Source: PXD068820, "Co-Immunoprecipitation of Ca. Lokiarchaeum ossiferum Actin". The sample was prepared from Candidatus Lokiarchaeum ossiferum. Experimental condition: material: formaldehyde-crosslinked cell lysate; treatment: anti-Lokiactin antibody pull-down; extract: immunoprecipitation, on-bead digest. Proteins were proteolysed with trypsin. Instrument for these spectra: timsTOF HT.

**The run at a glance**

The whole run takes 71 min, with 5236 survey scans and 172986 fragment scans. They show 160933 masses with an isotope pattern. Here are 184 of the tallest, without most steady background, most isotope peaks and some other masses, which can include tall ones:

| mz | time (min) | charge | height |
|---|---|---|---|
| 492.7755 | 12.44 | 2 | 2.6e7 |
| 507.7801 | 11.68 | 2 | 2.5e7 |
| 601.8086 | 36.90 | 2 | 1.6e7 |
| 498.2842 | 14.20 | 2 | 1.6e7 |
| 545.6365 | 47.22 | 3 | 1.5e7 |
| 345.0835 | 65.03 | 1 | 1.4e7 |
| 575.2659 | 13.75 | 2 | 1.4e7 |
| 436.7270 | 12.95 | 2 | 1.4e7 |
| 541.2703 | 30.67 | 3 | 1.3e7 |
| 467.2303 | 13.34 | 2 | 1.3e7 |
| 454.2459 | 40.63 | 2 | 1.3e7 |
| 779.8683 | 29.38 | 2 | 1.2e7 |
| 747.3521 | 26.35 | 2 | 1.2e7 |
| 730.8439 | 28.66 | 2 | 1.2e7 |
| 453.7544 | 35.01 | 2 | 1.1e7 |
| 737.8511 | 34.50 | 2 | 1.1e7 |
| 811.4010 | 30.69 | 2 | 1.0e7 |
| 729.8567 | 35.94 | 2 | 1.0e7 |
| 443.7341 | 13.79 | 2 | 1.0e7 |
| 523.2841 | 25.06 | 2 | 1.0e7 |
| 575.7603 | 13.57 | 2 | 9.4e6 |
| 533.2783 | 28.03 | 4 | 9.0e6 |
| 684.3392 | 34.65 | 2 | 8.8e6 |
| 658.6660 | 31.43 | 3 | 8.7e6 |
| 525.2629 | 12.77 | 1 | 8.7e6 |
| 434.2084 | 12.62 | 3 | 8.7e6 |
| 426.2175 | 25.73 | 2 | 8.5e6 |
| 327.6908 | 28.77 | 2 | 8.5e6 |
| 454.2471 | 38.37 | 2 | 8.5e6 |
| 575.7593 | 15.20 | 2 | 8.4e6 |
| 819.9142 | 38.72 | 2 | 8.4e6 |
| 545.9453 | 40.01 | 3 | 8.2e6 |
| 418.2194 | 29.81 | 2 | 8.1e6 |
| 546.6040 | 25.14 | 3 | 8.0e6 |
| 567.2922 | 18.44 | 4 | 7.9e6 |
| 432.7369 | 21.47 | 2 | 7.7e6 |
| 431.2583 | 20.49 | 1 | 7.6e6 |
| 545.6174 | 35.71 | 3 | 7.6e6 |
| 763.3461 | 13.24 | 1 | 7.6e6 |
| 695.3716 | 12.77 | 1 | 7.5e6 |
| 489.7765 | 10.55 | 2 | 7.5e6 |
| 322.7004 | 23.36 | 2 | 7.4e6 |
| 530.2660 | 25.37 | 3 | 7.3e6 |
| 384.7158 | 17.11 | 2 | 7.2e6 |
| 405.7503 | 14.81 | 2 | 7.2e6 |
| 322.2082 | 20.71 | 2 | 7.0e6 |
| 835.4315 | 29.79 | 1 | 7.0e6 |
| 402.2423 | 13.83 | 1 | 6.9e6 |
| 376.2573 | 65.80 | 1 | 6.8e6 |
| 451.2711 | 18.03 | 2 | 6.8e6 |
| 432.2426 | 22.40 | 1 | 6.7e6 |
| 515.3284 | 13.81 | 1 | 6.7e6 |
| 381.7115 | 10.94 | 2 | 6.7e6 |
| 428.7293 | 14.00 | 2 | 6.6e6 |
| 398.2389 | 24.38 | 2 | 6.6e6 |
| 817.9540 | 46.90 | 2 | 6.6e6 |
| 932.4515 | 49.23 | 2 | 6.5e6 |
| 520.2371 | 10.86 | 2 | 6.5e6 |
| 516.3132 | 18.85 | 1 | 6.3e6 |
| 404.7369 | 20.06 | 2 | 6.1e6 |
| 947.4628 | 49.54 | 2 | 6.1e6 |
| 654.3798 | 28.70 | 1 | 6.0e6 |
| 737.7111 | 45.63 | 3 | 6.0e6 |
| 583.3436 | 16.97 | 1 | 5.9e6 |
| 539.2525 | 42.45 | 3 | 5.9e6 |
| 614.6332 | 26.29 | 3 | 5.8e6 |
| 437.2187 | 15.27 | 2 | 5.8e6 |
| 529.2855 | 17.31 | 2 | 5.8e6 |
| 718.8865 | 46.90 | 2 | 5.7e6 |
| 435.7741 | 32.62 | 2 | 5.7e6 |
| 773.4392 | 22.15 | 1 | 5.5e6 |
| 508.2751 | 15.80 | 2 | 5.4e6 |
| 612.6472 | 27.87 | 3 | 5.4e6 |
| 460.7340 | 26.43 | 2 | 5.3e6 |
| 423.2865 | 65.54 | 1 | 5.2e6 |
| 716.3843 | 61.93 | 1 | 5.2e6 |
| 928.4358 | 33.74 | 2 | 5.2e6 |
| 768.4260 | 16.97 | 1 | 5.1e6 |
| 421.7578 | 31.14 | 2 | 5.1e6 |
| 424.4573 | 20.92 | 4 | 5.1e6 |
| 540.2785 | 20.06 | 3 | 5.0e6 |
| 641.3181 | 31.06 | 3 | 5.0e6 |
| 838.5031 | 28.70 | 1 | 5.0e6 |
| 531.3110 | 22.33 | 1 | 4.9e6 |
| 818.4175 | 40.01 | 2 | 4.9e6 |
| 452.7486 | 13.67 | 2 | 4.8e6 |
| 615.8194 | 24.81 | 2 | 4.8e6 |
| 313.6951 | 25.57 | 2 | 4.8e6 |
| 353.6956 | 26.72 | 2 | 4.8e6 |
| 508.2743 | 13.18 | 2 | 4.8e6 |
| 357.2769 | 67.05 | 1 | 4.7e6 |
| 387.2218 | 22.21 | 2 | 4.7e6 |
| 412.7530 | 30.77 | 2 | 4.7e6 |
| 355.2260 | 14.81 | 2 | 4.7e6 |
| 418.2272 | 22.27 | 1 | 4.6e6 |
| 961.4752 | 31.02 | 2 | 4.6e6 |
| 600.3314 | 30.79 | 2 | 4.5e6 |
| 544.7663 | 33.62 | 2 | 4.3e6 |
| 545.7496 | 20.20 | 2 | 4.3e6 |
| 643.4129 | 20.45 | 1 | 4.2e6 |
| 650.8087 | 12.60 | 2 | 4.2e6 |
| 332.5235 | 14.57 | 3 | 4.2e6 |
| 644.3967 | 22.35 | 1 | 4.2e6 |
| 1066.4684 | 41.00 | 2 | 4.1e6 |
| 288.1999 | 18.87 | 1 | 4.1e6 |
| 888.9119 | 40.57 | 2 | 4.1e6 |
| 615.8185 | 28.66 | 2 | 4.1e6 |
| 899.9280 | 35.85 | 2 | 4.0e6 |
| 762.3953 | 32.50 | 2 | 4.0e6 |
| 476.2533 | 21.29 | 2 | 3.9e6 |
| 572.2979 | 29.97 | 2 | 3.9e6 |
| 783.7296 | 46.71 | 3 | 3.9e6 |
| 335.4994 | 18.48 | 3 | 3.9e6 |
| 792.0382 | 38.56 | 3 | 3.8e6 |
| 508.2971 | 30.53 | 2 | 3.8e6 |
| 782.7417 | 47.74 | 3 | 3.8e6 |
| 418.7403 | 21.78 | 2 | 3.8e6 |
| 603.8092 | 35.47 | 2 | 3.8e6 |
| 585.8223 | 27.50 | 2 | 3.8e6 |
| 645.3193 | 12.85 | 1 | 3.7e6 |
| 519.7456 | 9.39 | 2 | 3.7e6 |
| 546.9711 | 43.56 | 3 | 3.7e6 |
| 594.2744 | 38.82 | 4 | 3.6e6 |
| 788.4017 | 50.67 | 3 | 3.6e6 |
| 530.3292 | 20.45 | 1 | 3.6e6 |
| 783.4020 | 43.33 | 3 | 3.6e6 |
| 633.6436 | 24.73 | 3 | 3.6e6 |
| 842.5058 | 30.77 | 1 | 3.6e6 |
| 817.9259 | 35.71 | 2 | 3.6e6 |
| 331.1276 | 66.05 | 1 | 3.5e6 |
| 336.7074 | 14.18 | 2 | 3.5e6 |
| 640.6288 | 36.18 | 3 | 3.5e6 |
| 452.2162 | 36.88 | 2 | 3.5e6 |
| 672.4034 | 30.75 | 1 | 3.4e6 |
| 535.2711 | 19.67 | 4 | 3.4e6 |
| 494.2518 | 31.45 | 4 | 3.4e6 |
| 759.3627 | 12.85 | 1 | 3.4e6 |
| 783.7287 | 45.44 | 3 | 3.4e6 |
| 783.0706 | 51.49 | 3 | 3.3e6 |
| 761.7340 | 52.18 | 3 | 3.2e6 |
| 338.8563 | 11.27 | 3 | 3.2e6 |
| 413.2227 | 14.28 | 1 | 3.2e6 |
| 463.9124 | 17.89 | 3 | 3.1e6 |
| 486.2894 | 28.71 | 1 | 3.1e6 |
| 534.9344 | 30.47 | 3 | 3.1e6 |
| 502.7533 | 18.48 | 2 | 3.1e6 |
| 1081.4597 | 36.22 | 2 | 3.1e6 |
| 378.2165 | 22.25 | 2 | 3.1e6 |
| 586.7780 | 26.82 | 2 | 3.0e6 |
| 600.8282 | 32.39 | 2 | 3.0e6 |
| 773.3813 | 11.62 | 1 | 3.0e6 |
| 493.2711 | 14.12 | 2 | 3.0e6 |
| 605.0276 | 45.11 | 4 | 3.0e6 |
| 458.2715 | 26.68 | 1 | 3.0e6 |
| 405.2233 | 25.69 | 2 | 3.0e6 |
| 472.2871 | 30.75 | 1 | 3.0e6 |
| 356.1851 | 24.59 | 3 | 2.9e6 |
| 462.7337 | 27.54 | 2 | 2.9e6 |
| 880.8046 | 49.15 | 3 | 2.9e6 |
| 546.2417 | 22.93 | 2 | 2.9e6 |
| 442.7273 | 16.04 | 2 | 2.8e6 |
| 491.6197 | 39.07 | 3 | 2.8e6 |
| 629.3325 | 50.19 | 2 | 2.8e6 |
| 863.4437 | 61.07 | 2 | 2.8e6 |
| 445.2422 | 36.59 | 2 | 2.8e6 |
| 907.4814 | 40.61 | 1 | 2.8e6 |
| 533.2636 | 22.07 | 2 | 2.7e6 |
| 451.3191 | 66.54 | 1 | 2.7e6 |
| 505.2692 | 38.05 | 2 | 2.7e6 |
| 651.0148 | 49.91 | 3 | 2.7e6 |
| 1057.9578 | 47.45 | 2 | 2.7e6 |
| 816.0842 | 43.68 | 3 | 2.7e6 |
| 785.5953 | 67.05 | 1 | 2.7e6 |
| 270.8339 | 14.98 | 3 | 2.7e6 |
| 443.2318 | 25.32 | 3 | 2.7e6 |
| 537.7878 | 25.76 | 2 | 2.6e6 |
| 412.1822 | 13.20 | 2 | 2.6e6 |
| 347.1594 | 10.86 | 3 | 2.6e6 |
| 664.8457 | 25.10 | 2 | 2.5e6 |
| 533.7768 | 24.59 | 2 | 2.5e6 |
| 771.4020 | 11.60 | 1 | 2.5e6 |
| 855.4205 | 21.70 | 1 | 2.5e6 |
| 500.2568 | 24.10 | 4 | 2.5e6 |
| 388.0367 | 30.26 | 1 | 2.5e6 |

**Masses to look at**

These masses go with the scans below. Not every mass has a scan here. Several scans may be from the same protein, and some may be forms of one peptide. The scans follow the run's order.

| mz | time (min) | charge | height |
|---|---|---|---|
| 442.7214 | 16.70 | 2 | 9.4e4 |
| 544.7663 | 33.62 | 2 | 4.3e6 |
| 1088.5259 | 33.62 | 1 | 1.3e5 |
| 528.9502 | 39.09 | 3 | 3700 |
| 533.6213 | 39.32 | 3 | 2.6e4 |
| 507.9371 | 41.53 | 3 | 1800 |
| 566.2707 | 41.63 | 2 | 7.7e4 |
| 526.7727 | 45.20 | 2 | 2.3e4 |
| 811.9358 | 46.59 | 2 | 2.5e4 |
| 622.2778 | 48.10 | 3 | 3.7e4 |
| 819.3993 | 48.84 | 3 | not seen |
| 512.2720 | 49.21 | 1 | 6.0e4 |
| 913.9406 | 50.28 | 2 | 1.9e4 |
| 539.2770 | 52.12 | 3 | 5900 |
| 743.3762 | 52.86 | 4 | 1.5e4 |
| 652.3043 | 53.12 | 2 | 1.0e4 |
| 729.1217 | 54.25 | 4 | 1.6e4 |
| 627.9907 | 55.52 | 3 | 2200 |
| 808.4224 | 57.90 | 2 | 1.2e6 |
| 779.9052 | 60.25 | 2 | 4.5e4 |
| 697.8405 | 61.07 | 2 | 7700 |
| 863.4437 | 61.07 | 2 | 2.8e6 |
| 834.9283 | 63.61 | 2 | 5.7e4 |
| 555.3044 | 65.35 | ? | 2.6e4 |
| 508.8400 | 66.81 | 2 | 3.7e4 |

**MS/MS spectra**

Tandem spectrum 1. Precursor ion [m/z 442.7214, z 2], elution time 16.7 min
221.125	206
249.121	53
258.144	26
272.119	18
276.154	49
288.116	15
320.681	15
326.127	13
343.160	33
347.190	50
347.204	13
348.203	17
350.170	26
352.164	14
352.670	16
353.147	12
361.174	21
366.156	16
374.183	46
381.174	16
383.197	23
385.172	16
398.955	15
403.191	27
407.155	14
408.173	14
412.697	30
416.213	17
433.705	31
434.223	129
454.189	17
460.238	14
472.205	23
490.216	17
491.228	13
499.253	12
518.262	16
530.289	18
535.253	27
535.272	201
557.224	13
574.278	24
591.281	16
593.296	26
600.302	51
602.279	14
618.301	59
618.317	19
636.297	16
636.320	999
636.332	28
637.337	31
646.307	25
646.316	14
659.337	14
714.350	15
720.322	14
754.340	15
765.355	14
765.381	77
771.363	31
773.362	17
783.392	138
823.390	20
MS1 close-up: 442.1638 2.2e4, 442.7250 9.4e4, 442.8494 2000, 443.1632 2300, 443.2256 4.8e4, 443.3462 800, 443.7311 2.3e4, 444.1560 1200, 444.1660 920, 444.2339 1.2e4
Peptide: TFTTSAEK
Match confidence: 99%
Could also be: none close
From: Actin, cytoplasmic 2 (NEF87_003313, A0ABY6HUK8)
Annotation: 221.13 (a2) | 249.12 (b2) | 258.14 (y2-H2O) | 276.15 (y2) | 288.12 (internal SAE) | 347.19 (y3) | 350.17 (b3) | 383.20 (y7-H2O^2) | 416.21 (y4-H2O) | 434.22 (y4) | 535.27 (y5) | 591.28 (b6-H2O) | 618.32 (y6-H2O) | 636.32 (y6) | 720.32 (b7-H2O) | 765.38 (y7-H2O) | 783.39 (y7)

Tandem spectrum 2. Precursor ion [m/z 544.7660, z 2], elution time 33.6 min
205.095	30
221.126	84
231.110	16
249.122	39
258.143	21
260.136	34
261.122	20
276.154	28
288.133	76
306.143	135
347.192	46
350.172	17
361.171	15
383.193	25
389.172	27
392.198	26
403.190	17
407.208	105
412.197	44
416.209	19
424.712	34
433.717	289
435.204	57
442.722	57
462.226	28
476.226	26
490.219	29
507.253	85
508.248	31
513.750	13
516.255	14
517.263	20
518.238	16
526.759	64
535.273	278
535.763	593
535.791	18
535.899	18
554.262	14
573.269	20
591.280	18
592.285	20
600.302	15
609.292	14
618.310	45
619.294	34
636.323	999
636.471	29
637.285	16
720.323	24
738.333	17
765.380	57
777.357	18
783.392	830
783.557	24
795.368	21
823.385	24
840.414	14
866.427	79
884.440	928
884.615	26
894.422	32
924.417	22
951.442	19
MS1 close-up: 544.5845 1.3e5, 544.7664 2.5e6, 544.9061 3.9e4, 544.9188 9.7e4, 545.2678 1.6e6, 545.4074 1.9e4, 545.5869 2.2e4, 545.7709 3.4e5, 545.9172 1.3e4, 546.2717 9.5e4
Against scan 1, this peptide measures about 204.09 Da heavier. Recurring here: scan 1's y2, y3, y5, y6 and y7. Shifted by that mass: that scan's b3 to 554.26 (b5 here).
Peptide: GFTFTTSAEK
Match confidence: 99%
Could also be: none close
From: Actin, cytoplasmic 2 (NEF87_003313, A0ABY6HUK8)
Annotation: 205.10 (b2) | 249.12 (internal FT) | 258.14 (y2-H2O) | 276.15 (y2) | 288.13 (b3-H2O) | 306.14 (b3) | 347.19 (y3) | 350.17 (internal TFT) | 361.17 (internal TTSA) | 383.19 (y7-H2O^2) | 392.20 (y7^2) | 416.21 (y4-H2O) | 433.72 (y8-H2O^2) | 435.20 (b4-H2O) | 442.72 (y8^2) | 507.25 (y9-H2O^2) | 516.26 (y9^2) | 517.26 (y5-H2O) | 518.24 (y5-NH3) | 535.27 (y5) | 535.76 (precursor-H2O^2) | 554.26 (b5) | 618.31 (y6-H2O) | 619.29 (y6-NH3) | 636.32 (y6) | 765.38 (y7-H2O) | 783.39 (y7) | 795.37 (b8-H2O) | 866.43 (y8-H2O) | 884.44 (y8) | 924.42 (b9-H2O)

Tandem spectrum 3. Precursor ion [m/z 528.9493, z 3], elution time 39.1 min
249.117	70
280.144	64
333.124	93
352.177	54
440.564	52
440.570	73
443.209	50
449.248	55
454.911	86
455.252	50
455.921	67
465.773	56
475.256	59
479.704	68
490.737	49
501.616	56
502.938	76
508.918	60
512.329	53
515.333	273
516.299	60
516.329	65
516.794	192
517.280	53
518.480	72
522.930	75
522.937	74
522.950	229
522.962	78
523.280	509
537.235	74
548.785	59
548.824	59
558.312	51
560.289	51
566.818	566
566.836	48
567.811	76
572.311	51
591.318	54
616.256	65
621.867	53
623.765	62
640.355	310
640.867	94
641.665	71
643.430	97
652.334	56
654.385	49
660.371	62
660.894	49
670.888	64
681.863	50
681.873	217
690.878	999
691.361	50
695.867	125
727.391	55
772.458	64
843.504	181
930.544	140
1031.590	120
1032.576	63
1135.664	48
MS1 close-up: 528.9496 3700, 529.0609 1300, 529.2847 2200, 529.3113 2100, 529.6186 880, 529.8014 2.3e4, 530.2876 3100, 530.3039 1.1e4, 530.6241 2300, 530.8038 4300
Compared with scan 2, the neutral mass is about 496.31 Da heavier. Moved by the same mass, divided by the ion's charge: scan 2's y2 to 772.46 (y6 here), y3 to 843.50 (y7 here), y5 to 1031.59 (y9 here), y7^2 to 640.36 (y11^2 here), y8^2 to 690.88 (y12^2 here).
Peptide: GFTFTTSAEKQIVR
Match confidence: 99%
Could also be: none close
From: Actin, cytoplasmic 2 (NEF87_003313, A0ABY6HUK8)
Annotation: 465.77 (y8^2) | 515.33 (y4) | 516.30 (y9^2) | 522.95 (precursor-H2O^3) | 523.28 (precursor-NH3^3) | 558.31 (y10-NH3^2) | 566.82 (y10^2) | 640.36 (y11^2) | 643.43 (y5) | 681.87 (y12-H2O^2) | 690.88 (y12^2) | 772.46 (y6) | 843.50 (y7) | 930.54 (y8) | 1031.59 (y9)

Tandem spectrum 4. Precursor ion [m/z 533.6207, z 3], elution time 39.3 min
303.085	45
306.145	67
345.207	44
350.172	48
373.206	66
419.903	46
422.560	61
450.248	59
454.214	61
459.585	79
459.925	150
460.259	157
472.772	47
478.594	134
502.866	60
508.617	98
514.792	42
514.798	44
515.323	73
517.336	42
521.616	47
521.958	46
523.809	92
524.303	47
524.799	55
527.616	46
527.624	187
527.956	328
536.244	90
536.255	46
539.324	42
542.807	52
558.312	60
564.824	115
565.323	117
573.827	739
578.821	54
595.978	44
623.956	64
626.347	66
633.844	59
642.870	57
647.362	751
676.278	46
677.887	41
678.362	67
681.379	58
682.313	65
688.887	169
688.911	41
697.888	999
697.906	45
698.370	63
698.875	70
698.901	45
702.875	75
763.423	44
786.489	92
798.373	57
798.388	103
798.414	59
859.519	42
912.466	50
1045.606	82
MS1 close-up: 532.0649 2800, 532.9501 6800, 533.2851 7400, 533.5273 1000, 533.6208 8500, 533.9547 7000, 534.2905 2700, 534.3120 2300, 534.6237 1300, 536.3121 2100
Peptide: GFTFTTSAEK[Methyl]QIVR
Match confidence: 45%
Could also be: GFTFTTSAE[Methyl]KQIVR (prob. 45%)
From: Actin, cytoplasmic 2 (NEF87_003313, A0ABY6HUK8)
Annotation for the leading candidate: 306.15 (b3) | 350.17 (internal TFT) | 472.77 (y8^2) | 514.79 (y9-NH3^2) | 515.32 (y4) | 527.62 (precursor-H2O^3) | 527.96 (precursor-NH3^3) | 536.26 (b5-H2O) | 564.82 (y10-H2O^2) | 565.32 (y10-NH3^2) | 573.83 (y10^2) | 647.36 (y11^2) | 688.89 (y12-H2O^2) | 697.89 (y12^2) | 786.49 (y6) | 1045.61 (y9)

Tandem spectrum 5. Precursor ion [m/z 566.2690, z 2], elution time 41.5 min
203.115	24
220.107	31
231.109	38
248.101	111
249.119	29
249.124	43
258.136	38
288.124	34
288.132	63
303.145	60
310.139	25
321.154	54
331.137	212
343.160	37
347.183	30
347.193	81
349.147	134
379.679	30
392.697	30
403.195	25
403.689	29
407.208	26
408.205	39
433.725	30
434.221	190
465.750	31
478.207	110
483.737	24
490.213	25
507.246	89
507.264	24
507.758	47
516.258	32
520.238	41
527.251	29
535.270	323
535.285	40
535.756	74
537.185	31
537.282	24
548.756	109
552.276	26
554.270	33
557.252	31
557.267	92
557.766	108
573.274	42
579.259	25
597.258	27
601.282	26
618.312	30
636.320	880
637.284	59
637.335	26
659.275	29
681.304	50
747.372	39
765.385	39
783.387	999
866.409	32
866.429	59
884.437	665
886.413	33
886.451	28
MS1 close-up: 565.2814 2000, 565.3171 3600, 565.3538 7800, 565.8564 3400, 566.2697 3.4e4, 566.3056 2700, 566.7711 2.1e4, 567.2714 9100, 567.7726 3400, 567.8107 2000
Relative to scan 2, the neutral mass is about 43.01 Da heavier. The peaks in common include that scan's y3, y5, y6, y7, y8 and y9^2. Shifted by that mass: scan 2's b2 to 248.10, b3 to 349.15, b5 to 597.26.
Peptide: [Carbamyl]-GFTFTTSAEK
Match confidence: 85%
Could also be: none close
From: Actin, cytoplasmic 2 (NEF87_003313, A0ABY6HUK8)
Annotation: 220.11 (a2) | 248.10 (b2) | 249.12 (internal FT) | 321.15 (a3) | 331.14 (b3-H2O) | 347.19 (y3) | 349.15 (b3) | 433.73 (y8-H2O^2) | 434.22 (y4) | 478.21 (b4-H2O) | 507.25 (y9-H2O^2) | 516.26 (y9^2) | 535.27 (y5) | 557.27 (precursor-H2O^2) | 557.77 (precursor-NH3^2) | 579.26 (b5-H2O) | 597.26 (b5) | 618.31 (y6-H2O) | 636.32 (y6) | 765.39 (y7-H2O) | 783.39 (y7) | 866.43 (y8-H2O) | 884.44 (y8)

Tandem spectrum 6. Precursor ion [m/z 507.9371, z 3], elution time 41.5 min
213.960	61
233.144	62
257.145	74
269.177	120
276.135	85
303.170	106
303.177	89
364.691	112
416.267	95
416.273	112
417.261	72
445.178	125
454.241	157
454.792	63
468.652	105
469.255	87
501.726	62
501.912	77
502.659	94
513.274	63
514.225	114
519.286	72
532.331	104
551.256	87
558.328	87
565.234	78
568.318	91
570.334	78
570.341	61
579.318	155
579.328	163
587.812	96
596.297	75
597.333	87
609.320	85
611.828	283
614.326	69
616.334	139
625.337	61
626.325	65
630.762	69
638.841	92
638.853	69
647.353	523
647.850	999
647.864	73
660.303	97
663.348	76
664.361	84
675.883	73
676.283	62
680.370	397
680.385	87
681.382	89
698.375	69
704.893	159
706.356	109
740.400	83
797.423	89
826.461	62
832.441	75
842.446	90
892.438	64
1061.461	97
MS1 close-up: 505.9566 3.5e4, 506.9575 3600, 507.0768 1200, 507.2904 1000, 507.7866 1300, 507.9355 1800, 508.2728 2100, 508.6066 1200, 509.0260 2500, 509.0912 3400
Peptide: DLAGRDITTYLQR
Match confidence: 99%
Could also be: none close
From: Actin, cytoplasmic 2 (NEF87_003313, A0ABY6HUK8)
Annotation: 257.15 (b5^2) | 303.18 (y2) | 416.27 (y3) | 513.27 (b5) | 579.33 (y4) | 611.83 (y10^2) | 638.84 (y11-NH3^2) | 647.35 (y11^2) | 663.35 (y5-NH3) | 680.37 (y5) | 842.45 (b8)

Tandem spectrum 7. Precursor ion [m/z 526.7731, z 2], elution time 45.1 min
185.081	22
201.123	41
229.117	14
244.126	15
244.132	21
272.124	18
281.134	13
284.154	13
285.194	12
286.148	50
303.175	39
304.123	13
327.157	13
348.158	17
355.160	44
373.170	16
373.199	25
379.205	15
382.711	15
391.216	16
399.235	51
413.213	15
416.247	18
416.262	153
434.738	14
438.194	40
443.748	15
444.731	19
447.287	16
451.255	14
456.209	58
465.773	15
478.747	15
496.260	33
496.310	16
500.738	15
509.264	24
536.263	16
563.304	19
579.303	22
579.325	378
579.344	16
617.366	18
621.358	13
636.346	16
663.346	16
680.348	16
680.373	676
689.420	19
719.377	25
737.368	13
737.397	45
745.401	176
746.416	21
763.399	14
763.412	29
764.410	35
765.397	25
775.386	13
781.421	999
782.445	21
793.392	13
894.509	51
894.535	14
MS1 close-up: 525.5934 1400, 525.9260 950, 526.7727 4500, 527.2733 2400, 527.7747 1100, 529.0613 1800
Relative to scan 6, the neutral mass is about 469.26 Da lighter. Recurring here: that scan's y2, y3, y4 and y5.
Peptide: [Carbamyl]-DITTYLQR
Match confidence: 85%
Could also be: none close
From: Actin, cytoplasmic 2 (NEF87_003313, A0ABY6HUK8)
Annotation: 244.13 (a2) | 272.12 (b2) | 286.15 (y2-NH3) | 303.18 (y2) | 355.16 (b3-H2O) | 373.17 (b3) | 391.22 (y6^2) | 399.24 (y3-NH3) | 416.26 (y3) | 456.21 (b4-H2O) | 579.33 (y4) | 663.35 (y5-NH3) | 680.37 (y5) | 763.41 (y6-H2O) | 781.42 (y6) | 894.51 (y7)

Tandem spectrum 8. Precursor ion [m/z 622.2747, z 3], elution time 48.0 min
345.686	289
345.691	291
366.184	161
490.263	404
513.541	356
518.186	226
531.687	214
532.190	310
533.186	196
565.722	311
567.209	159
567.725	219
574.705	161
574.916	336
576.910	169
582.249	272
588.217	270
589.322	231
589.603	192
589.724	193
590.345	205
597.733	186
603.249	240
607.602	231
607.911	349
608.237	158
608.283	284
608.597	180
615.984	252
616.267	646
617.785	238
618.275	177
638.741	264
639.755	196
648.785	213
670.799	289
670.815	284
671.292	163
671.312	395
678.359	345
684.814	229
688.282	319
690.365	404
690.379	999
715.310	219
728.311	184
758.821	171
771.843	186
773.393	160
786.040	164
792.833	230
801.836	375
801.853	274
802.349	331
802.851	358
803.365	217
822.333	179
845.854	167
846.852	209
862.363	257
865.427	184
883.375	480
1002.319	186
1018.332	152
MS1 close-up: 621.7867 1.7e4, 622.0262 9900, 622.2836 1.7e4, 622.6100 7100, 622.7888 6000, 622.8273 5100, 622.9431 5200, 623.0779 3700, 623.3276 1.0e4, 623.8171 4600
Peptide: VYMMPDGETITVSVER and a calcium ion in place of two protons (+37.947 Da), position not fixed by the fragments
Match confidence: 40%
Could also be: none close
From: Actin, cytoplasmic 2 (NEF87_003313, A0ABY6HUK8), if the peptide is right
Annotation: 345.69 (y6^2) | 366.18 (a3) | 490.26 (y4) | 589.32 (y5) | 616.27 (precursor-H2O^3) | 670.80 (y12^2) | 690.38 (y6) | 792.83 (y14-H2O^2) | 801.84 (y14^2) | 883.38 (y15^2)

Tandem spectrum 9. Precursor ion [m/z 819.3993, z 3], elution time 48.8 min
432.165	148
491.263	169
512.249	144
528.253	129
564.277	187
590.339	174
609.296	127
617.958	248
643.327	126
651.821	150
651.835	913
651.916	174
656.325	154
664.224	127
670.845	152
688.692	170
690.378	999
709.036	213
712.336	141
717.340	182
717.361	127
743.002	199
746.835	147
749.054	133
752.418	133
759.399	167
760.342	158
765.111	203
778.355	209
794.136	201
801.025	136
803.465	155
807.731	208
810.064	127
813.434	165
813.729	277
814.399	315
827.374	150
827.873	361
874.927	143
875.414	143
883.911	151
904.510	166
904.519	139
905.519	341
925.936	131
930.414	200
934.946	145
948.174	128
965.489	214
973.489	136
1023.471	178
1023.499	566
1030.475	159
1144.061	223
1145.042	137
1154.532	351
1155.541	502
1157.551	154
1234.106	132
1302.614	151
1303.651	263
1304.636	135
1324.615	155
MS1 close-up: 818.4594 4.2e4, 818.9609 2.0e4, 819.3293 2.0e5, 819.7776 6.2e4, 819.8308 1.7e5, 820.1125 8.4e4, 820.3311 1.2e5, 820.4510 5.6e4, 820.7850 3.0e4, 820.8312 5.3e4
Peptide: VAGMEK[Methyl]VYMMPDGETITVSVER
Match confidence: 20%
Could also be: VAGME[Methyl]KVYMMPDGETITVSVER (prob. 20%)
From: Actin, cytoplasmic 2 (NEF87_003313, A0ABY6HUK8), if the peptide is right
Annotation for the leading candidate: 512.25 (b9^2) | 643.33 (y12-NH3^2) | 651.84 (y12^2) | 690.38 (y6) | 712.34 (b13^2) | 717.36 (y13^2) | 803.47 (y7) | 813.73 (precursor-NH3^3) | 827.37 (b15^2) | 875.41 (b16-NH3^2) | 883.91 (b16^2) | 904.51 (y8) | 925.94 (b17-NH3^2) | 1023.50 (b9) | 1154.53 (b10) | 1155.54 (b10 M+1)

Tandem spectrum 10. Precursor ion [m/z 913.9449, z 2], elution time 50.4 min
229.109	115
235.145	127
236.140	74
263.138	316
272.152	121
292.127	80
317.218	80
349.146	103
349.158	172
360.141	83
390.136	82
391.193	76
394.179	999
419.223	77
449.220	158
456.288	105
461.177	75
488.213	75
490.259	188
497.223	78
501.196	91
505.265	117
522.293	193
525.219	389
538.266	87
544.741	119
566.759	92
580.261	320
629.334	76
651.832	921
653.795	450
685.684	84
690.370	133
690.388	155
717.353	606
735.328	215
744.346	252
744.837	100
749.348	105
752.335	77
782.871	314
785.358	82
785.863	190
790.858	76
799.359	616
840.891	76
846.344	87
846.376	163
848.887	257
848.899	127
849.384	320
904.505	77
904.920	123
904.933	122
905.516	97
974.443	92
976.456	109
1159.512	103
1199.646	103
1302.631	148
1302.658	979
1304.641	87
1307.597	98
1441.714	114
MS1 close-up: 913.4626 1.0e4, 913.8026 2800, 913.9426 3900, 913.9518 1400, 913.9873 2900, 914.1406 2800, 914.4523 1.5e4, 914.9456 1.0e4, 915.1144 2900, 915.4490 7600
Peptide: VYMMPDGETITVSVER
Match confidence: 90%
Could also be: none close
From: Actin, cytoplasmic 2 (NEF87_003313, A0ABY6HUK8)
Annotation: 235.15 (a2) | 263.14 (b2) | 360.14 (internal MMP) | 394.18 (b3) | 490.26 (y4) | 497.22 (a4) | 525.22 (b4) | 651.83 (y12^2) | 690.37 (y6) | 717.35 (y13^2) | 782.87 (y14^2) | 904.51 (y8) | 904.93 (precursor-H2O^2) | 1302.66 (y12)

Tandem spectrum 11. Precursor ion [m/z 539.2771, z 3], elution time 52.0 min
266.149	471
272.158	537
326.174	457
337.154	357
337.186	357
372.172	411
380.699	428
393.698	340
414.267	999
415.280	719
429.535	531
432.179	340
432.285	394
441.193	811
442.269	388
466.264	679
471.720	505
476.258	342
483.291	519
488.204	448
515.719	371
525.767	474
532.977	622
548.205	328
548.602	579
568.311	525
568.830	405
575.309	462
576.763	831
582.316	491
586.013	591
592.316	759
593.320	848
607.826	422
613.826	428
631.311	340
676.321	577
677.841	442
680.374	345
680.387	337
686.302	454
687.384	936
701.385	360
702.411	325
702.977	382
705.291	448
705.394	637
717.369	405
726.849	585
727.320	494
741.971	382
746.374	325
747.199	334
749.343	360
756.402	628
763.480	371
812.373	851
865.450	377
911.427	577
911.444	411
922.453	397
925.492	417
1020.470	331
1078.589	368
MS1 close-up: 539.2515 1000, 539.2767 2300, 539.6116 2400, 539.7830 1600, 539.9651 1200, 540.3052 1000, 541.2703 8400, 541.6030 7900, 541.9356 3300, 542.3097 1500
Peptide: ELEPLDDVIC[Carbamidomethyl]TAIK
Match confidence: 90%
Could also be: none close
From: Actin, cytoplasmic 2 (NEF87_003313, A0ABY6HUK8)
Annotation: 326.17 (internal PLD) | 414.27 (y4-H2O) | 432.29 (y4) | 582.32 (b5) | 592.32 (y5) | 613.83 (y11-H2O^2) | 687.38 (y6-H2O) | 705.39 (y6) | 812.37 (b7) | 911.44 (b8)

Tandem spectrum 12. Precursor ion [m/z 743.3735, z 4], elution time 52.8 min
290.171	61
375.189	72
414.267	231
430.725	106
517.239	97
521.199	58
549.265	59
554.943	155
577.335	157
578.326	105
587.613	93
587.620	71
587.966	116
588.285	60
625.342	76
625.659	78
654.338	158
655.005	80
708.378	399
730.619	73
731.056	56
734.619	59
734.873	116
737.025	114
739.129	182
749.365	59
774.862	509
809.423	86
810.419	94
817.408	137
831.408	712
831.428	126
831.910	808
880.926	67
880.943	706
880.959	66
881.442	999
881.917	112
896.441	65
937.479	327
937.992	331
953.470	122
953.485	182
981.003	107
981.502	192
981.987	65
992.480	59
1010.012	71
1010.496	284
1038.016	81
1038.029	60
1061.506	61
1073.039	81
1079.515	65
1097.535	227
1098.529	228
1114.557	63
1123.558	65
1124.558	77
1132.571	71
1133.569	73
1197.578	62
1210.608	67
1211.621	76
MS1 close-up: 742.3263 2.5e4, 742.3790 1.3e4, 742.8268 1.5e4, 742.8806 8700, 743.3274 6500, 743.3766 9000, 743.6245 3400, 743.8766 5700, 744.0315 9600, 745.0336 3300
Peptide: AC[Carbamidomethyl]DVDLRRDLYGNIVLSGGSTMYPGLK
Match confidence: 90%
Could also be: none close
From: Actin, cytoplasmic 2 (NEF87_003313, A0ABY6HUK8)
Annotation: 414.27 (y4) | 549.27 (y11^2) | 577.34 (y5) | 587.62 (b15^3) | 654.34 (b17^3) | 708.38 (y6) | 739.13 (precursor-NH3^4) | 774.86 (b13^2) | 809.42 (y7) | 831.41 (b14^2) | 831.91 (b14^2 M+1) | 880.94 (b15^2) | 881.44 (b15^2 M+1) | 896.44 (y8) | 937.48 (b16^2) | 953.47 (y9) | 981.00 (b17^2) | 981.50 (b17^2 M+1) | 992.48 (y10-H2O) | 1010.50 (y10) | 1038.02 (b19^2) | 1073.04 (b20-NH3^2) | 1079.52 (y11-H2O) | 1097.54 (y11) | 1123.56 (b21-NH3^2) | 1197.58 (b22^2) | 1210.61 (y12) | 1211.62 (y12 M+1)

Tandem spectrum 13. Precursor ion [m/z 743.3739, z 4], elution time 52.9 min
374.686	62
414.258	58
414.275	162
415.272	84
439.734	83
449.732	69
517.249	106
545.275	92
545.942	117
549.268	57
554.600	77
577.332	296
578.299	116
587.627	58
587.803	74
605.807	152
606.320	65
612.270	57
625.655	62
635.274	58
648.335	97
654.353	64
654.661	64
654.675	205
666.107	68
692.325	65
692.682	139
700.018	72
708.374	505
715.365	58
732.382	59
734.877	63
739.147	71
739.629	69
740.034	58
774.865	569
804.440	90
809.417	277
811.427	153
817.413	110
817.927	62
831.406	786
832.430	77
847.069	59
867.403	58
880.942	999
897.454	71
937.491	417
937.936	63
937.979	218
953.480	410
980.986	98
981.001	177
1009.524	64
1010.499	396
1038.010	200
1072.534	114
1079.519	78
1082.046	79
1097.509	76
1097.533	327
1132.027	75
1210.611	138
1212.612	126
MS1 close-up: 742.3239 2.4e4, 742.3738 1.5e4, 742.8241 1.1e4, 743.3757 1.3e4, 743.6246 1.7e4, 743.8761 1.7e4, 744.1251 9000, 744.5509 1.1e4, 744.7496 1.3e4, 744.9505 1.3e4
Same precursor as scan 12 and at about the same time. The peaks in common include that scan's y5, y6, y7, y9, y10, y11, y11^2 and y12.
Peptide: AC[Carbamidomethyl]DVDLRRDLYGNIVLSGGSTMYPGLK
Match confidence: 90%
Could also be: none close
From: Actin, cytoplasmic 2 (NEF87_003313, A0ABY6HUK8)
Annotation: 414.28 (y4) | 439.73 (y8-H2O^2) | 549.27 (y11^2) | 554.60 (b14^3) | 577.33 (y5) | 587.63 (b15^3) | 605.81 (y12^2) | 708.37 (y6) | 774.87 (b13^2) | 809.42 (y7) | 831.41 (b14^2) | 880.94 (b15^2) | 937.49 (b16^2) | 953.48 (y9) | 981.00 (b17^2) | 1009.52 (b18^2) | 1010.50 (y10) | 1038.01 (b19^2) | 1072.53 (b20-H2O^2) | 1079.52 (y11-H2O) | 1097.53 (y11) | 1210.61 (y12)

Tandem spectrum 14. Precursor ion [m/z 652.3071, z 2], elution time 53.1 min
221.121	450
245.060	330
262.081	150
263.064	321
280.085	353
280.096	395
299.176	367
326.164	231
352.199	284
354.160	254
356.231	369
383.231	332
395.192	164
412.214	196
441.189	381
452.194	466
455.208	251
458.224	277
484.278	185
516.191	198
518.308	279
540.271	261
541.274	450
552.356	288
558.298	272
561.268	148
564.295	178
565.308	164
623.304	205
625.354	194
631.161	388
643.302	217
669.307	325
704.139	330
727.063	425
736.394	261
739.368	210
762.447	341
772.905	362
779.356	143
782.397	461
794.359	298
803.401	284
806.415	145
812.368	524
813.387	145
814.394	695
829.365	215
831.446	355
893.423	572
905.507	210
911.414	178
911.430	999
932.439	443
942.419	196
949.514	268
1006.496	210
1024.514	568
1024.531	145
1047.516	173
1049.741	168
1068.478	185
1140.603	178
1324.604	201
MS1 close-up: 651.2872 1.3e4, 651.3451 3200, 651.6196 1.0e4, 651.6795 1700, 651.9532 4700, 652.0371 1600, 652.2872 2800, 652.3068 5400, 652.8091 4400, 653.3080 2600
Peptide: ELEPLDDVIC[Carbamidomethyl]T
Match confidence: 80%
Could also be: none close
From: Actin, cytoplasmic 2 (NEF87_003313, A0ABY6HUK8), if the peptide is right
Annotation: 280.10 (y2) | 643.30 (precursor-H2O^2) | 794.36 (b7-H2O) | 812.37 (b7) | 893.42 (b8-H2O) | 911.43 (b8) | 932.44 (y8) | 1024.51 (b9)

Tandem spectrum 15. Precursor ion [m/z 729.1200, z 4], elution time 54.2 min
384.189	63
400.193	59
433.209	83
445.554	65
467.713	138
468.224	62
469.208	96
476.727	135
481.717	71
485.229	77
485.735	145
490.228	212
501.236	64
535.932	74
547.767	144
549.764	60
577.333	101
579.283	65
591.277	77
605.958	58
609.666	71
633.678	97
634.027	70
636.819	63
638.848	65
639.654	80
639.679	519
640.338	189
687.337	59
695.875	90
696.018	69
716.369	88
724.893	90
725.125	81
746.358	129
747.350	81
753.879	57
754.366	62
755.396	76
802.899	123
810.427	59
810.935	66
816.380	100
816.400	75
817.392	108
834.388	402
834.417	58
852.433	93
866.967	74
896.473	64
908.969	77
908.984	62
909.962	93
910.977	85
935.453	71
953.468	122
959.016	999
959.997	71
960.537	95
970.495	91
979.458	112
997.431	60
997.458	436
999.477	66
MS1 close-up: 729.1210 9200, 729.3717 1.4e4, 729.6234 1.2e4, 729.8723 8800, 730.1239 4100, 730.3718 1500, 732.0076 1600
Against scan 12, the neutral mass is about 57.01 Da lighter. The peaks in common include scan 12's y5 and y9. Moved by the same mass, divided by the ion's charge: that scan's b13^2 to 746.36, b14^2 to 802.90, b15^2 to 852.43, b16^2 to 908.97.
Peptide: ACDVDLRRDLYGNIVLSGGSTMYPGLK
Match confidence: 80%
Could also be: none close
From: Actin, cytoplasmic 2 (NEF87_003313, A0ABY6HUK8), if the peptide is right
Annotation: 577.33 (y5) | 579.28 (b10^2) | 746.36 (b13^2) | 802.90 (b14^2) | 852.43 (b15^2) | 908.97 (b16^2) | 935.45 (y9-H2O) | 953.47 (y9)

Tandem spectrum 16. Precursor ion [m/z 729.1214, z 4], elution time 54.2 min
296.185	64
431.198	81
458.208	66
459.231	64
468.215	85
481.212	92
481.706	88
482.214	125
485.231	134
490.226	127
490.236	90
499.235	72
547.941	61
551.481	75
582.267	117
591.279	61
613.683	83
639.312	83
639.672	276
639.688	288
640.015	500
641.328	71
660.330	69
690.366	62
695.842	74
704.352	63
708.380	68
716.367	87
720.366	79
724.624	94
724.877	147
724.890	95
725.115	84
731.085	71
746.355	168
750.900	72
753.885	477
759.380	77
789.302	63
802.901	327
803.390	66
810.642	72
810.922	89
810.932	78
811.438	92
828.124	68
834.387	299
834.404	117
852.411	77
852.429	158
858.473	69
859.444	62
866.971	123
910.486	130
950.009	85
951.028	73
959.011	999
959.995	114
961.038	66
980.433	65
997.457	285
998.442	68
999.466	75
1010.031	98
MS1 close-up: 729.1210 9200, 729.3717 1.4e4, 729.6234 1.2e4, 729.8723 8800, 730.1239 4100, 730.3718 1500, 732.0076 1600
Relative to scan 12, the neutral mass is about 57.01 Da lighter. Recurring here: that scan's y6. Shifted by that mass, divided by the ion's charge: scan 12's b13^2 to 746.36, b14^2 to 802.90, b15^2 to 852.43.
Peptide: ACDVDLRRDLYGNIVLSGGSTMYPGLK
Match confidence: 60%
Could also be: none close
From: Actin, cytoplasmic 2 (NEF87_003313, A0ABY6HUK8), if the peptide is right
Annotation: 708.38 (y6) | 724.62 (precursor-H2O^4) | 724.88 (precursor-NH3^4) | 746.36 (b13^2) | 802.90 (b14^2) | 852.43 (b15^2)

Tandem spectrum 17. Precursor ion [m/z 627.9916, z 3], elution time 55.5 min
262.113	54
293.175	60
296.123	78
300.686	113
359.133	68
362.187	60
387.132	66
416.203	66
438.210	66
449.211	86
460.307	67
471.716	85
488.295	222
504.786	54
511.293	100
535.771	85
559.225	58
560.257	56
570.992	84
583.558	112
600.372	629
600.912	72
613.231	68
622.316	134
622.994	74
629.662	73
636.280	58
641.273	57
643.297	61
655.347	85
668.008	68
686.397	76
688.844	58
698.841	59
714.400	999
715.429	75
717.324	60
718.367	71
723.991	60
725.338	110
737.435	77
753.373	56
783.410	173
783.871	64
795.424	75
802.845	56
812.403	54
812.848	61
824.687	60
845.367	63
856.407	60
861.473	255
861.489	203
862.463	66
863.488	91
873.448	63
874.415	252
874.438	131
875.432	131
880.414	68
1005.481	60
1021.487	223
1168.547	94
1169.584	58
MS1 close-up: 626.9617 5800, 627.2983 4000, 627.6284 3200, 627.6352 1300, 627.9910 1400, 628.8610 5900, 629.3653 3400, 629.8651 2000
Peptide: RFLAPEC[Carbamidomethyl]FFNPSVIGK
Match confidence: 90%
Could also be: none close
From: Actin, cytoplasmic 2 (NEF87_003313, A0ABY6HUK8)
Annotation: 293.18 (b5^2) | 300.69 (y6^2) | 387.13 (internal PEC[Carbamidomethyl]) | 488.30 (b4) | 504.79 (y9^2) | 600.37 (y6) | 622.32 (precursor-NH3^3) | 686.40 (a6) | 688.84 (y12-H2O^2) | 714.40 (b6) | 725.34 (b12-NH3^2) | 856.41 (b7-H2O) | 861.49 (y8) | 874.42 (b7) | 1021.49 (b8) | 1168.55 (b9)

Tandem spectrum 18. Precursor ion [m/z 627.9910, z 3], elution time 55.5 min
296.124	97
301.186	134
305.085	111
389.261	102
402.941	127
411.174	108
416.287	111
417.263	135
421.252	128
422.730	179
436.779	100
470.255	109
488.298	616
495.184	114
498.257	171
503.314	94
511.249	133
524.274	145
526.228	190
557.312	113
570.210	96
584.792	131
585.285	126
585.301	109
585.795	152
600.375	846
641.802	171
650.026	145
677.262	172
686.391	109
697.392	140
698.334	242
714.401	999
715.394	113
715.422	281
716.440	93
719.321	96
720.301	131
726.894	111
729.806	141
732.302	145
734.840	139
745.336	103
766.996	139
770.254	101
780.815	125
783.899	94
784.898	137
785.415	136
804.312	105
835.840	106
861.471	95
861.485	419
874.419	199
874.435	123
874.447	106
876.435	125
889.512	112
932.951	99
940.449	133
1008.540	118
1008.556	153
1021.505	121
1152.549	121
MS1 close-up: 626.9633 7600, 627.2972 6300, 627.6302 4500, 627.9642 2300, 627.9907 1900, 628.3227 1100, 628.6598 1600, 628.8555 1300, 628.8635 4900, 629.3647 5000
Same precursor as scan 17 and at about the same time. The peaks in common include that scan's b4, b6, b7, b8, y6 and y8.
Peptide: RFLAPEC[Carbamidomethyl]FFNPSVIGK
Match confidence: 99%
Could also be: none close
From: Actin, cytoplasmic 2 (NEF87_003313, A0ABY6HUK8)
Annotation: 389.26 (a3) | 416.29 (y4) | 417.26 (b3) | 422.73 (y8-NH3^2) | 488.30 (b4) | 503.31 (y5) | 511.25 (b8^2) | 584.79 (b9^2) | 600.38 (y6) | 641.80 (b10^2) | 697.39 (y7-NH3) | 714.40 (b6) | 861.49 (y8) | 874.42 (b7) | 1008.56 (y9) | 1021.51 (b8)

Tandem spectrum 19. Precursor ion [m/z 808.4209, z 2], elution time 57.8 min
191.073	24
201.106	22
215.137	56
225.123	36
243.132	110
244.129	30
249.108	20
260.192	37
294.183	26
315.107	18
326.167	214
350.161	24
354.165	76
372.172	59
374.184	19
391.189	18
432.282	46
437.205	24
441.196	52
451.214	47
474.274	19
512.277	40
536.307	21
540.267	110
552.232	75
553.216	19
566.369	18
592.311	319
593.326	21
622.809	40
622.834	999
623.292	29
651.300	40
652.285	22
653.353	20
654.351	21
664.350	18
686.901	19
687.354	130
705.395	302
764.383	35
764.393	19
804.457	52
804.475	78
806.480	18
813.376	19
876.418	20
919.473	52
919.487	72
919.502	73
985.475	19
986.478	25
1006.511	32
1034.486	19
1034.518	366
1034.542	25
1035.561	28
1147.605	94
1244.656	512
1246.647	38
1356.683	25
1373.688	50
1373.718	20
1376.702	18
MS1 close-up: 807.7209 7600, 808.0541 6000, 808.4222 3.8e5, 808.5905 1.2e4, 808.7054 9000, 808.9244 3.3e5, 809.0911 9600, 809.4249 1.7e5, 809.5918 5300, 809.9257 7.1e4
Same neutral mass as scan 11, in a different charge state, but 6 min later. The peaks in common include that scan's y4, y5 and y6.
Peptide: ELEPLDDVIC[Carbamidomethyl]TAIK
Match confidence: 99%
Could also be: none close
From: Actin, cytoplasmic 2 (NEF87_003313, A0ABY6HUK8)
Annotation: 215.14 (a2) | 225.12 (b2-H2O) | 243.13 (b2) | 260.19 (y2) | 354.17 (b3-H2O) | 372.17 (b3) | 432.28 (y4) | 441.20 (internal PLDD) | 451.21 (b4-H2O) | 540.27 (internal PLDDV) | 592.31 (y5) | 622.83 (y11^2) | 653.35 (internal PLDDVI) | 687.35 (y12^2) | 705.40 (y6) | 804.46 (y7) | 919.49 (y8) | 1006.51 (b9-H2O) | 1034.52 (y9) | 1147.61 (y10) | 1244.66 (y11) | 1356.68 (y12-NH3) | 1373.69 (y12)

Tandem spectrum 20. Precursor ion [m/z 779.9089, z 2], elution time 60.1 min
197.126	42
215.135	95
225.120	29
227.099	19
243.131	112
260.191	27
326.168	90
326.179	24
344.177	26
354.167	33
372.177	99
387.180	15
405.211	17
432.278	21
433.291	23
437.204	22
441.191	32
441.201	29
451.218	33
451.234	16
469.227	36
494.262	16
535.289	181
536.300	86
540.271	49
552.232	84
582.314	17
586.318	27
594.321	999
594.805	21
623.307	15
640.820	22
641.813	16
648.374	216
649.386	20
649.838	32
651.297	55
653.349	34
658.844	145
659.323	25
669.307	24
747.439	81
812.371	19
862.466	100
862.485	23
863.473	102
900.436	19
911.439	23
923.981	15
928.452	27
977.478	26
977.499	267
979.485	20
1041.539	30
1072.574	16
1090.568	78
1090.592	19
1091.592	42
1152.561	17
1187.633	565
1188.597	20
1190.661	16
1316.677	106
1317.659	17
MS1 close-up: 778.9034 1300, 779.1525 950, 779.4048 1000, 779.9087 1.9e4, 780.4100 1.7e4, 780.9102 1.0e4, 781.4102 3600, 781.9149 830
Relative to scan 11, this peptide measures about 57.01 Da lighter. Shared peaks include that scan's b5, b7, b8 and y4. Shifted by that mass: that scan's y6 to 648.37.
Peptide: ELEPLDDVICTAIK
Match confidence: 99%
Could also be: none close
From: Actin, cytoplasmic 2 (NEF87_003313, A0ABY6HUK8)
Annotation: 215.14 (a2) | 225.12 (b2-H2O) | 243.13 (b2) | 344.18 (a3) | 354.17 (b3-H2O) | 372.18 (b3) | 432.28 (y4) | 441.20 (internal PLDD) | 451.22 (b4-H2O) | 469.23 (b4) | 535.29 (y5) | 540.27 (internal PLDDV) | 582.31 (b5) | 594.32 (y11^2) | 648.37 (y6) | 649.84 (y12-H2O^2) | 653.35 (internal PLDDVI) | 658.84 (y12^2) | 747.44 (y7) | 812.37 (b7) | 862.47 (y8) | 863.47 (y8 M+1) | 911.44 (b8) | 977.50 (y9) | 1072.57 (y10-H2O) | 1090.59 (y10) | 1187.63 (y11) | 1316.68 (y12)

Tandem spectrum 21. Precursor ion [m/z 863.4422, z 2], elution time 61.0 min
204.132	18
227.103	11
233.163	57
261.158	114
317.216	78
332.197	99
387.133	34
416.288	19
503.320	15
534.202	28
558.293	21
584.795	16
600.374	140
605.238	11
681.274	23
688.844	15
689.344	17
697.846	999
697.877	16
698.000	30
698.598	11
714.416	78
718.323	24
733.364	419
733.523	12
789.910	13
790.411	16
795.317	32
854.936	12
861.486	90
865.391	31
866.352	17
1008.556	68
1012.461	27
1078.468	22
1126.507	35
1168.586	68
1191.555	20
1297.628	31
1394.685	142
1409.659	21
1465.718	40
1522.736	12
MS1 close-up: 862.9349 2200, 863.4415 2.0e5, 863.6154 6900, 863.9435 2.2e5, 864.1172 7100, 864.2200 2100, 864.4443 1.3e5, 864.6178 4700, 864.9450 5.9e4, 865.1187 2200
Against scan 18, this peptide measures about 156.08 Da lighter. Shared peaks include that scan's y4, y5, y6, y8 and y9. Moved by the same mass: that scan's b7 to 718.32 (b6 here).
Peptide: FLAPEC[Carbamidomethyl]FFNPSVIGK
Match confidence: 99%
Could also be: none close
From: Actin, cytoplasmic 2 (NEF87_003313, A0ABY6HUK8)
Annotation: 204.13 (y2) | 227.10 (internal PE) | 233.16 (a2) | 261.16 (b2) | 317.22 (y3) | 332.20 (b3) | 387.13 (internal PEC[Carbamidomethyl]) | 416.29 (y4) | 503.32 (y5) | 534.20 (internal PEC[Carbamidomethyl]F) | 558.29 (b5) | 584.80 (y10^2) | 600.37 (y6) | 681.27 (internal PEC[Carbamidomethyl]FF) | 688.84 (y12-H2O^2) | 689.34 (y12-H2O^2 M+1) | 697.85 (y12^2) | 714.42 (y7) | 718.32 (b6) | 733.36 (y13^2) | 789.91 (y14^2) | 790.41 (y14^2 M+1) | 795.32 (internal PEC[Carbamidomethyl]FFN) | 854.94 (precursor-NH3^2) | 861.49 (y8) | 865.39 (b7) | 1008.56 (y9) | 1012.46 (b8) | 1126.51 (b9) | 1168.59 (y10) | 1297.63 (y11) | 1394.69 (y12) | 1409.66 (b12) | 1465.72 (y13) | 1522.74 (b13)

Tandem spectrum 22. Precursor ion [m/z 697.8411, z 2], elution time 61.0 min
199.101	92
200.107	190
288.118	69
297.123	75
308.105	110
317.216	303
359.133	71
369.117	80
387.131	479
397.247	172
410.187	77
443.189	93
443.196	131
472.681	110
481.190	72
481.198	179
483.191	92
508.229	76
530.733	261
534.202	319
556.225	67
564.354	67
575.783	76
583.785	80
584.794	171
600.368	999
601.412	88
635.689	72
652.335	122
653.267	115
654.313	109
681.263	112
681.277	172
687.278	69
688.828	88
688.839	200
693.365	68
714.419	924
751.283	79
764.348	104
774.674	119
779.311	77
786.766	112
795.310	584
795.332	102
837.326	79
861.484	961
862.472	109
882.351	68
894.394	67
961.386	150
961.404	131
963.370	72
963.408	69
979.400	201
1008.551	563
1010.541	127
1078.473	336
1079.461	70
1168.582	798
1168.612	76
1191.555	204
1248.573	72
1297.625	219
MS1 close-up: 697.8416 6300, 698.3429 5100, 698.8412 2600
Against scan 21, this peptide measures about 331.20 Da lighter. The two peak together, so the shorter may have broken off the longer in the ion source. Recurring here: that scan's y3, y6, y7, y8, y9, y10, y10^2 and y11. Shifted by that mass: that scan's b7 to 534.20 (b4 here), b9 to 795.31 (b6 here), b12 to 1078.47 (b9 here), b13 to 1191.56 (b10 here).
Peptide: PEC[Carbamidomethyl]FFNPSVIGK
Match confidence: 99%
Could also be: none close
From: Actin, cytoplasmic 2 (NEF87_003313, A0ABY6HUK8)
Annotation: 308.11 (internal C[Carbamidomethyl]F) | 317.22 (y3) | 359.13 (a3) | 369.12 (b3-H2O) | 387.13 (b3) | 397.25 (internal PSVI) | 534.20 (b4) | 575.78 (y10-H2O^2) | 584.79 (y10^2) | 600.37 (y6) | 681.28 (b5) | 688.84 (precursor-H2O^2) | 714.42 (y7) | 795.31 (b6) | 861.48 (y8) | 961.39 (b8-H2O) | 979.40 (b8) | 1008.55 (y9) | 1078.47 (b9) | 1168.58 (y10) | 1191.56 (b10) | 1248.57 (b11) | 1297.63 (y11)

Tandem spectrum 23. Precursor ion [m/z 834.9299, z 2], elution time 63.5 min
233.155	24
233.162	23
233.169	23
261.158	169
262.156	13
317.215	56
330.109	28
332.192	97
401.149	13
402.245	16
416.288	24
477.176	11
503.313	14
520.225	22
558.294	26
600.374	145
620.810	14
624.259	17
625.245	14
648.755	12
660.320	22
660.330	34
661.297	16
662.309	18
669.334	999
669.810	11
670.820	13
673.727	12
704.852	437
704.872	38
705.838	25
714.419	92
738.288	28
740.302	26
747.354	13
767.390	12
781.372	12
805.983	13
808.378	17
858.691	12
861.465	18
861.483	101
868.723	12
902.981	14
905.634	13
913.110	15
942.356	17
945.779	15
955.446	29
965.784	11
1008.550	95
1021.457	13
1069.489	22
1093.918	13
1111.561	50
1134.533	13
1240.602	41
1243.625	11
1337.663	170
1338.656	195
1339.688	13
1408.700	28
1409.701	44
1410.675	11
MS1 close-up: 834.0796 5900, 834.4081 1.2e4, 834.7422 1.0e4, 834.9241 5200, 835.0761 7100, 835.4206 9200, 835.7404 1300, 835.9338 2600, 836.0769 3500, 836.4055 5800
Relative to scan 21, this peptide measures about 57.02 Da lighter. Recurring here: scan 21's b5, y3, y4, y5, y6, y7, y8 and y9. Shifted by that mass: that scan's b6 to 661.30, b7 to 808.38, b8 to 955.45, b9 to 1069.49, y10 to 1111.56.
Peptide: FLAPECFFNPSVIGK
Match confidence: 99%
Could also be: none close
From: Actin, cytoplasmic 2 (NEF87_003313, A0ABY6HUK8)
Annotation: 233.16 (a2) | 261.16 (b2) | 317.22 (y3) | 332.19 (b3) | 401.15 (internal APEC) | 416.29 (y4) | 503.31 (y5) | 558.29 (b5) | 600.37 (y6) | 620.81 (y11^2) | 660.33 (y12-H2O^2) | 661.30 (b6) | 669.33 (y12^2) | 704.85 (y13^2) | 714.42 (y7) | 808.38 (b7) | 861.48 (y8) | 955.45 (b8) | 1008.55 (y9) | 1069.49 (b9) | 1111.56 (y10) | 1240.60 (y11) | 1337.66 (y12) | 1338.66 (y12 M+1) | 1408.70 (y13) | 1409.70 (y13 M+1)

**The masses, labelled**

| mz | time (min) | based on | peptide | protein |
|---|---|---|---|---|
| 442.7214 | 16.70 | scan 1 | TFTTSAEK | Actin, cytoplasmic 2 (A0ABY6HUK8) |
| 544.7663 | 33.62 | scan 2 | GFTFTTSAEK | Actin, cytoplasmic 2 (A0ABY6HUK8) |
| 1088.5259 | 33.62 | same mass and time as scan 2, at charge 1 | GFTFTTSAEK | Actin, cytoplasmic 2 (A0ABY6HUK8) |
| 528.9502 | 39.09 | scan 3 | GFTFTTSAEKQIVR | Actin, cytoplasmic 2 (A0ABY6HUK8) |
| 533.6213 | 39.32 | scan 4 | GFTFTTSAEK[Methyl]QIVR (site uncertain) | Actin, cytoplasmic 2 (A0ABY6HUK8) |
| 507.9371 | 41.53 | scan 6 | DLAGRDITTYLQR | Actin, cytoplasmic 2 (A0ABY6HUK8) |
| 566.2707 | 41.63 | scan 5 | [Carbamyl]-GFTFTTSAEK | Actin, cytoplasmic 2 (A0ABY6HUK8) |
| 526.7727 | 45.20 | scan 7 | [Carbamyl]-DITTYLQR | Actin, cytoplasmic 2 (A0ABY6HUK8) |
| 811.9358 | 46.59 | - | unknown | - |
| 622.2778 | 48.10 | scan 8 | VYMMPDGETITVSVER and a calcium ion in place of two protons (+37.947 Da), position not fixed by the fragments (only a guess) | Actin, cytoplasmic 2 (A0ABY6HUK8), if the peptide is right |
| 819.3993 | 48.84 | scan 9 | VAGMEK[Methyl]VYMMPDGETITVSVER (only a guess) | Actin, cytoplasmic 2 (A0ABY6HUK8), if the peptide is right |
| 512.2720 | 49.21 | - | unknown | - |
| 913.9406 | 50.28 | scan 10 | VYMMPDGETITVSVER | Actin, cytoplasmic 2 (A0ABY6HUK8) |
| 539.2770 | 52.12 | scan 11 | ELEPLDDVIC[Carbamidomethyl]TAIK | Actin, cytoplasmic 2 (A0ABY6HUK8) |
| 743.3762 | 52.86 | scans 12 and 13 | AC[Carbamidomethyl]DVDLRRDLYGNIVLSGGSTMYPGLK | Actin, cytoplasmic 2 (A0ABY6HUK8) |
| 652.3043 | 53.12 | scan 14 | ELEPLDDVIC[Carbamidomethyl]T (uncertain) | Actin, cytoplasmic 2 (A0ABY6HUK8), if the peptide is right |
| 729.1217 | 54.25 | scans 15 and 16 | ACDVDLRRDLYGNIVLSGGSTMYPGLK (uncertain) | Actin, cytoplasmic 2 (A0ABY6HUK8), if the peptide is right |
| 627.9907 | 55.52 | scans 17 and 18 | RFLAPEC[Carbamidomethyl]FFNPSVIGK | Actin, cytoplasmic 2 (A0ABY6HUK8) |
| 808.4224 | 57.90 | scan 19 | ELEPLDDVIC[Carbamidomethyl]TAIK | Actin, cytoplasmic 2 (A0ABY6HUK8) |
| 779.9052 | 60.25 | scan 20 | ELEPLDDVICTAIK | Actin, cytoplasmic 2 (A0ABY6HUK8) |
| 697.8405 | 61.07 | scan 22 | PEC[Carbamidomethyl]FFNPSVIGK | Actin, cytoplasmic 2 (A0ABY6HUK8) |
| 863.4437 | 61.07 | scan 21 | FLAPEC[Carbamidomethyl]FFNPSVIGK | Actin, cytoplasmic 2 (A0ABY6HUK8) |
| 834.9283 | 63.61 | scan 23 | FLAPECFFNPSVIGK | Actin, cytoplasmic 2 (A0ABY6HUK8) |
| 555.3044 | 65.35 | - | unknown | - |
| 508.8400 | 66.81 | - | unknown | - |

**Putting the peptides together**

- Scans 1, 2, 3, 4, 5, 6, 7, 10, 11, 12, 13, 17, 18, 19, 20, 21, 22 and 23: 11 peptides of Actin, cytoplasmic 2 (NEF87_003313, A0ABY6HUK8). These scans cover residues 182-194, 200-213 and 242-313 of its 377 residues. Scans 8, 9, 14, 15 and 16 may belong here too.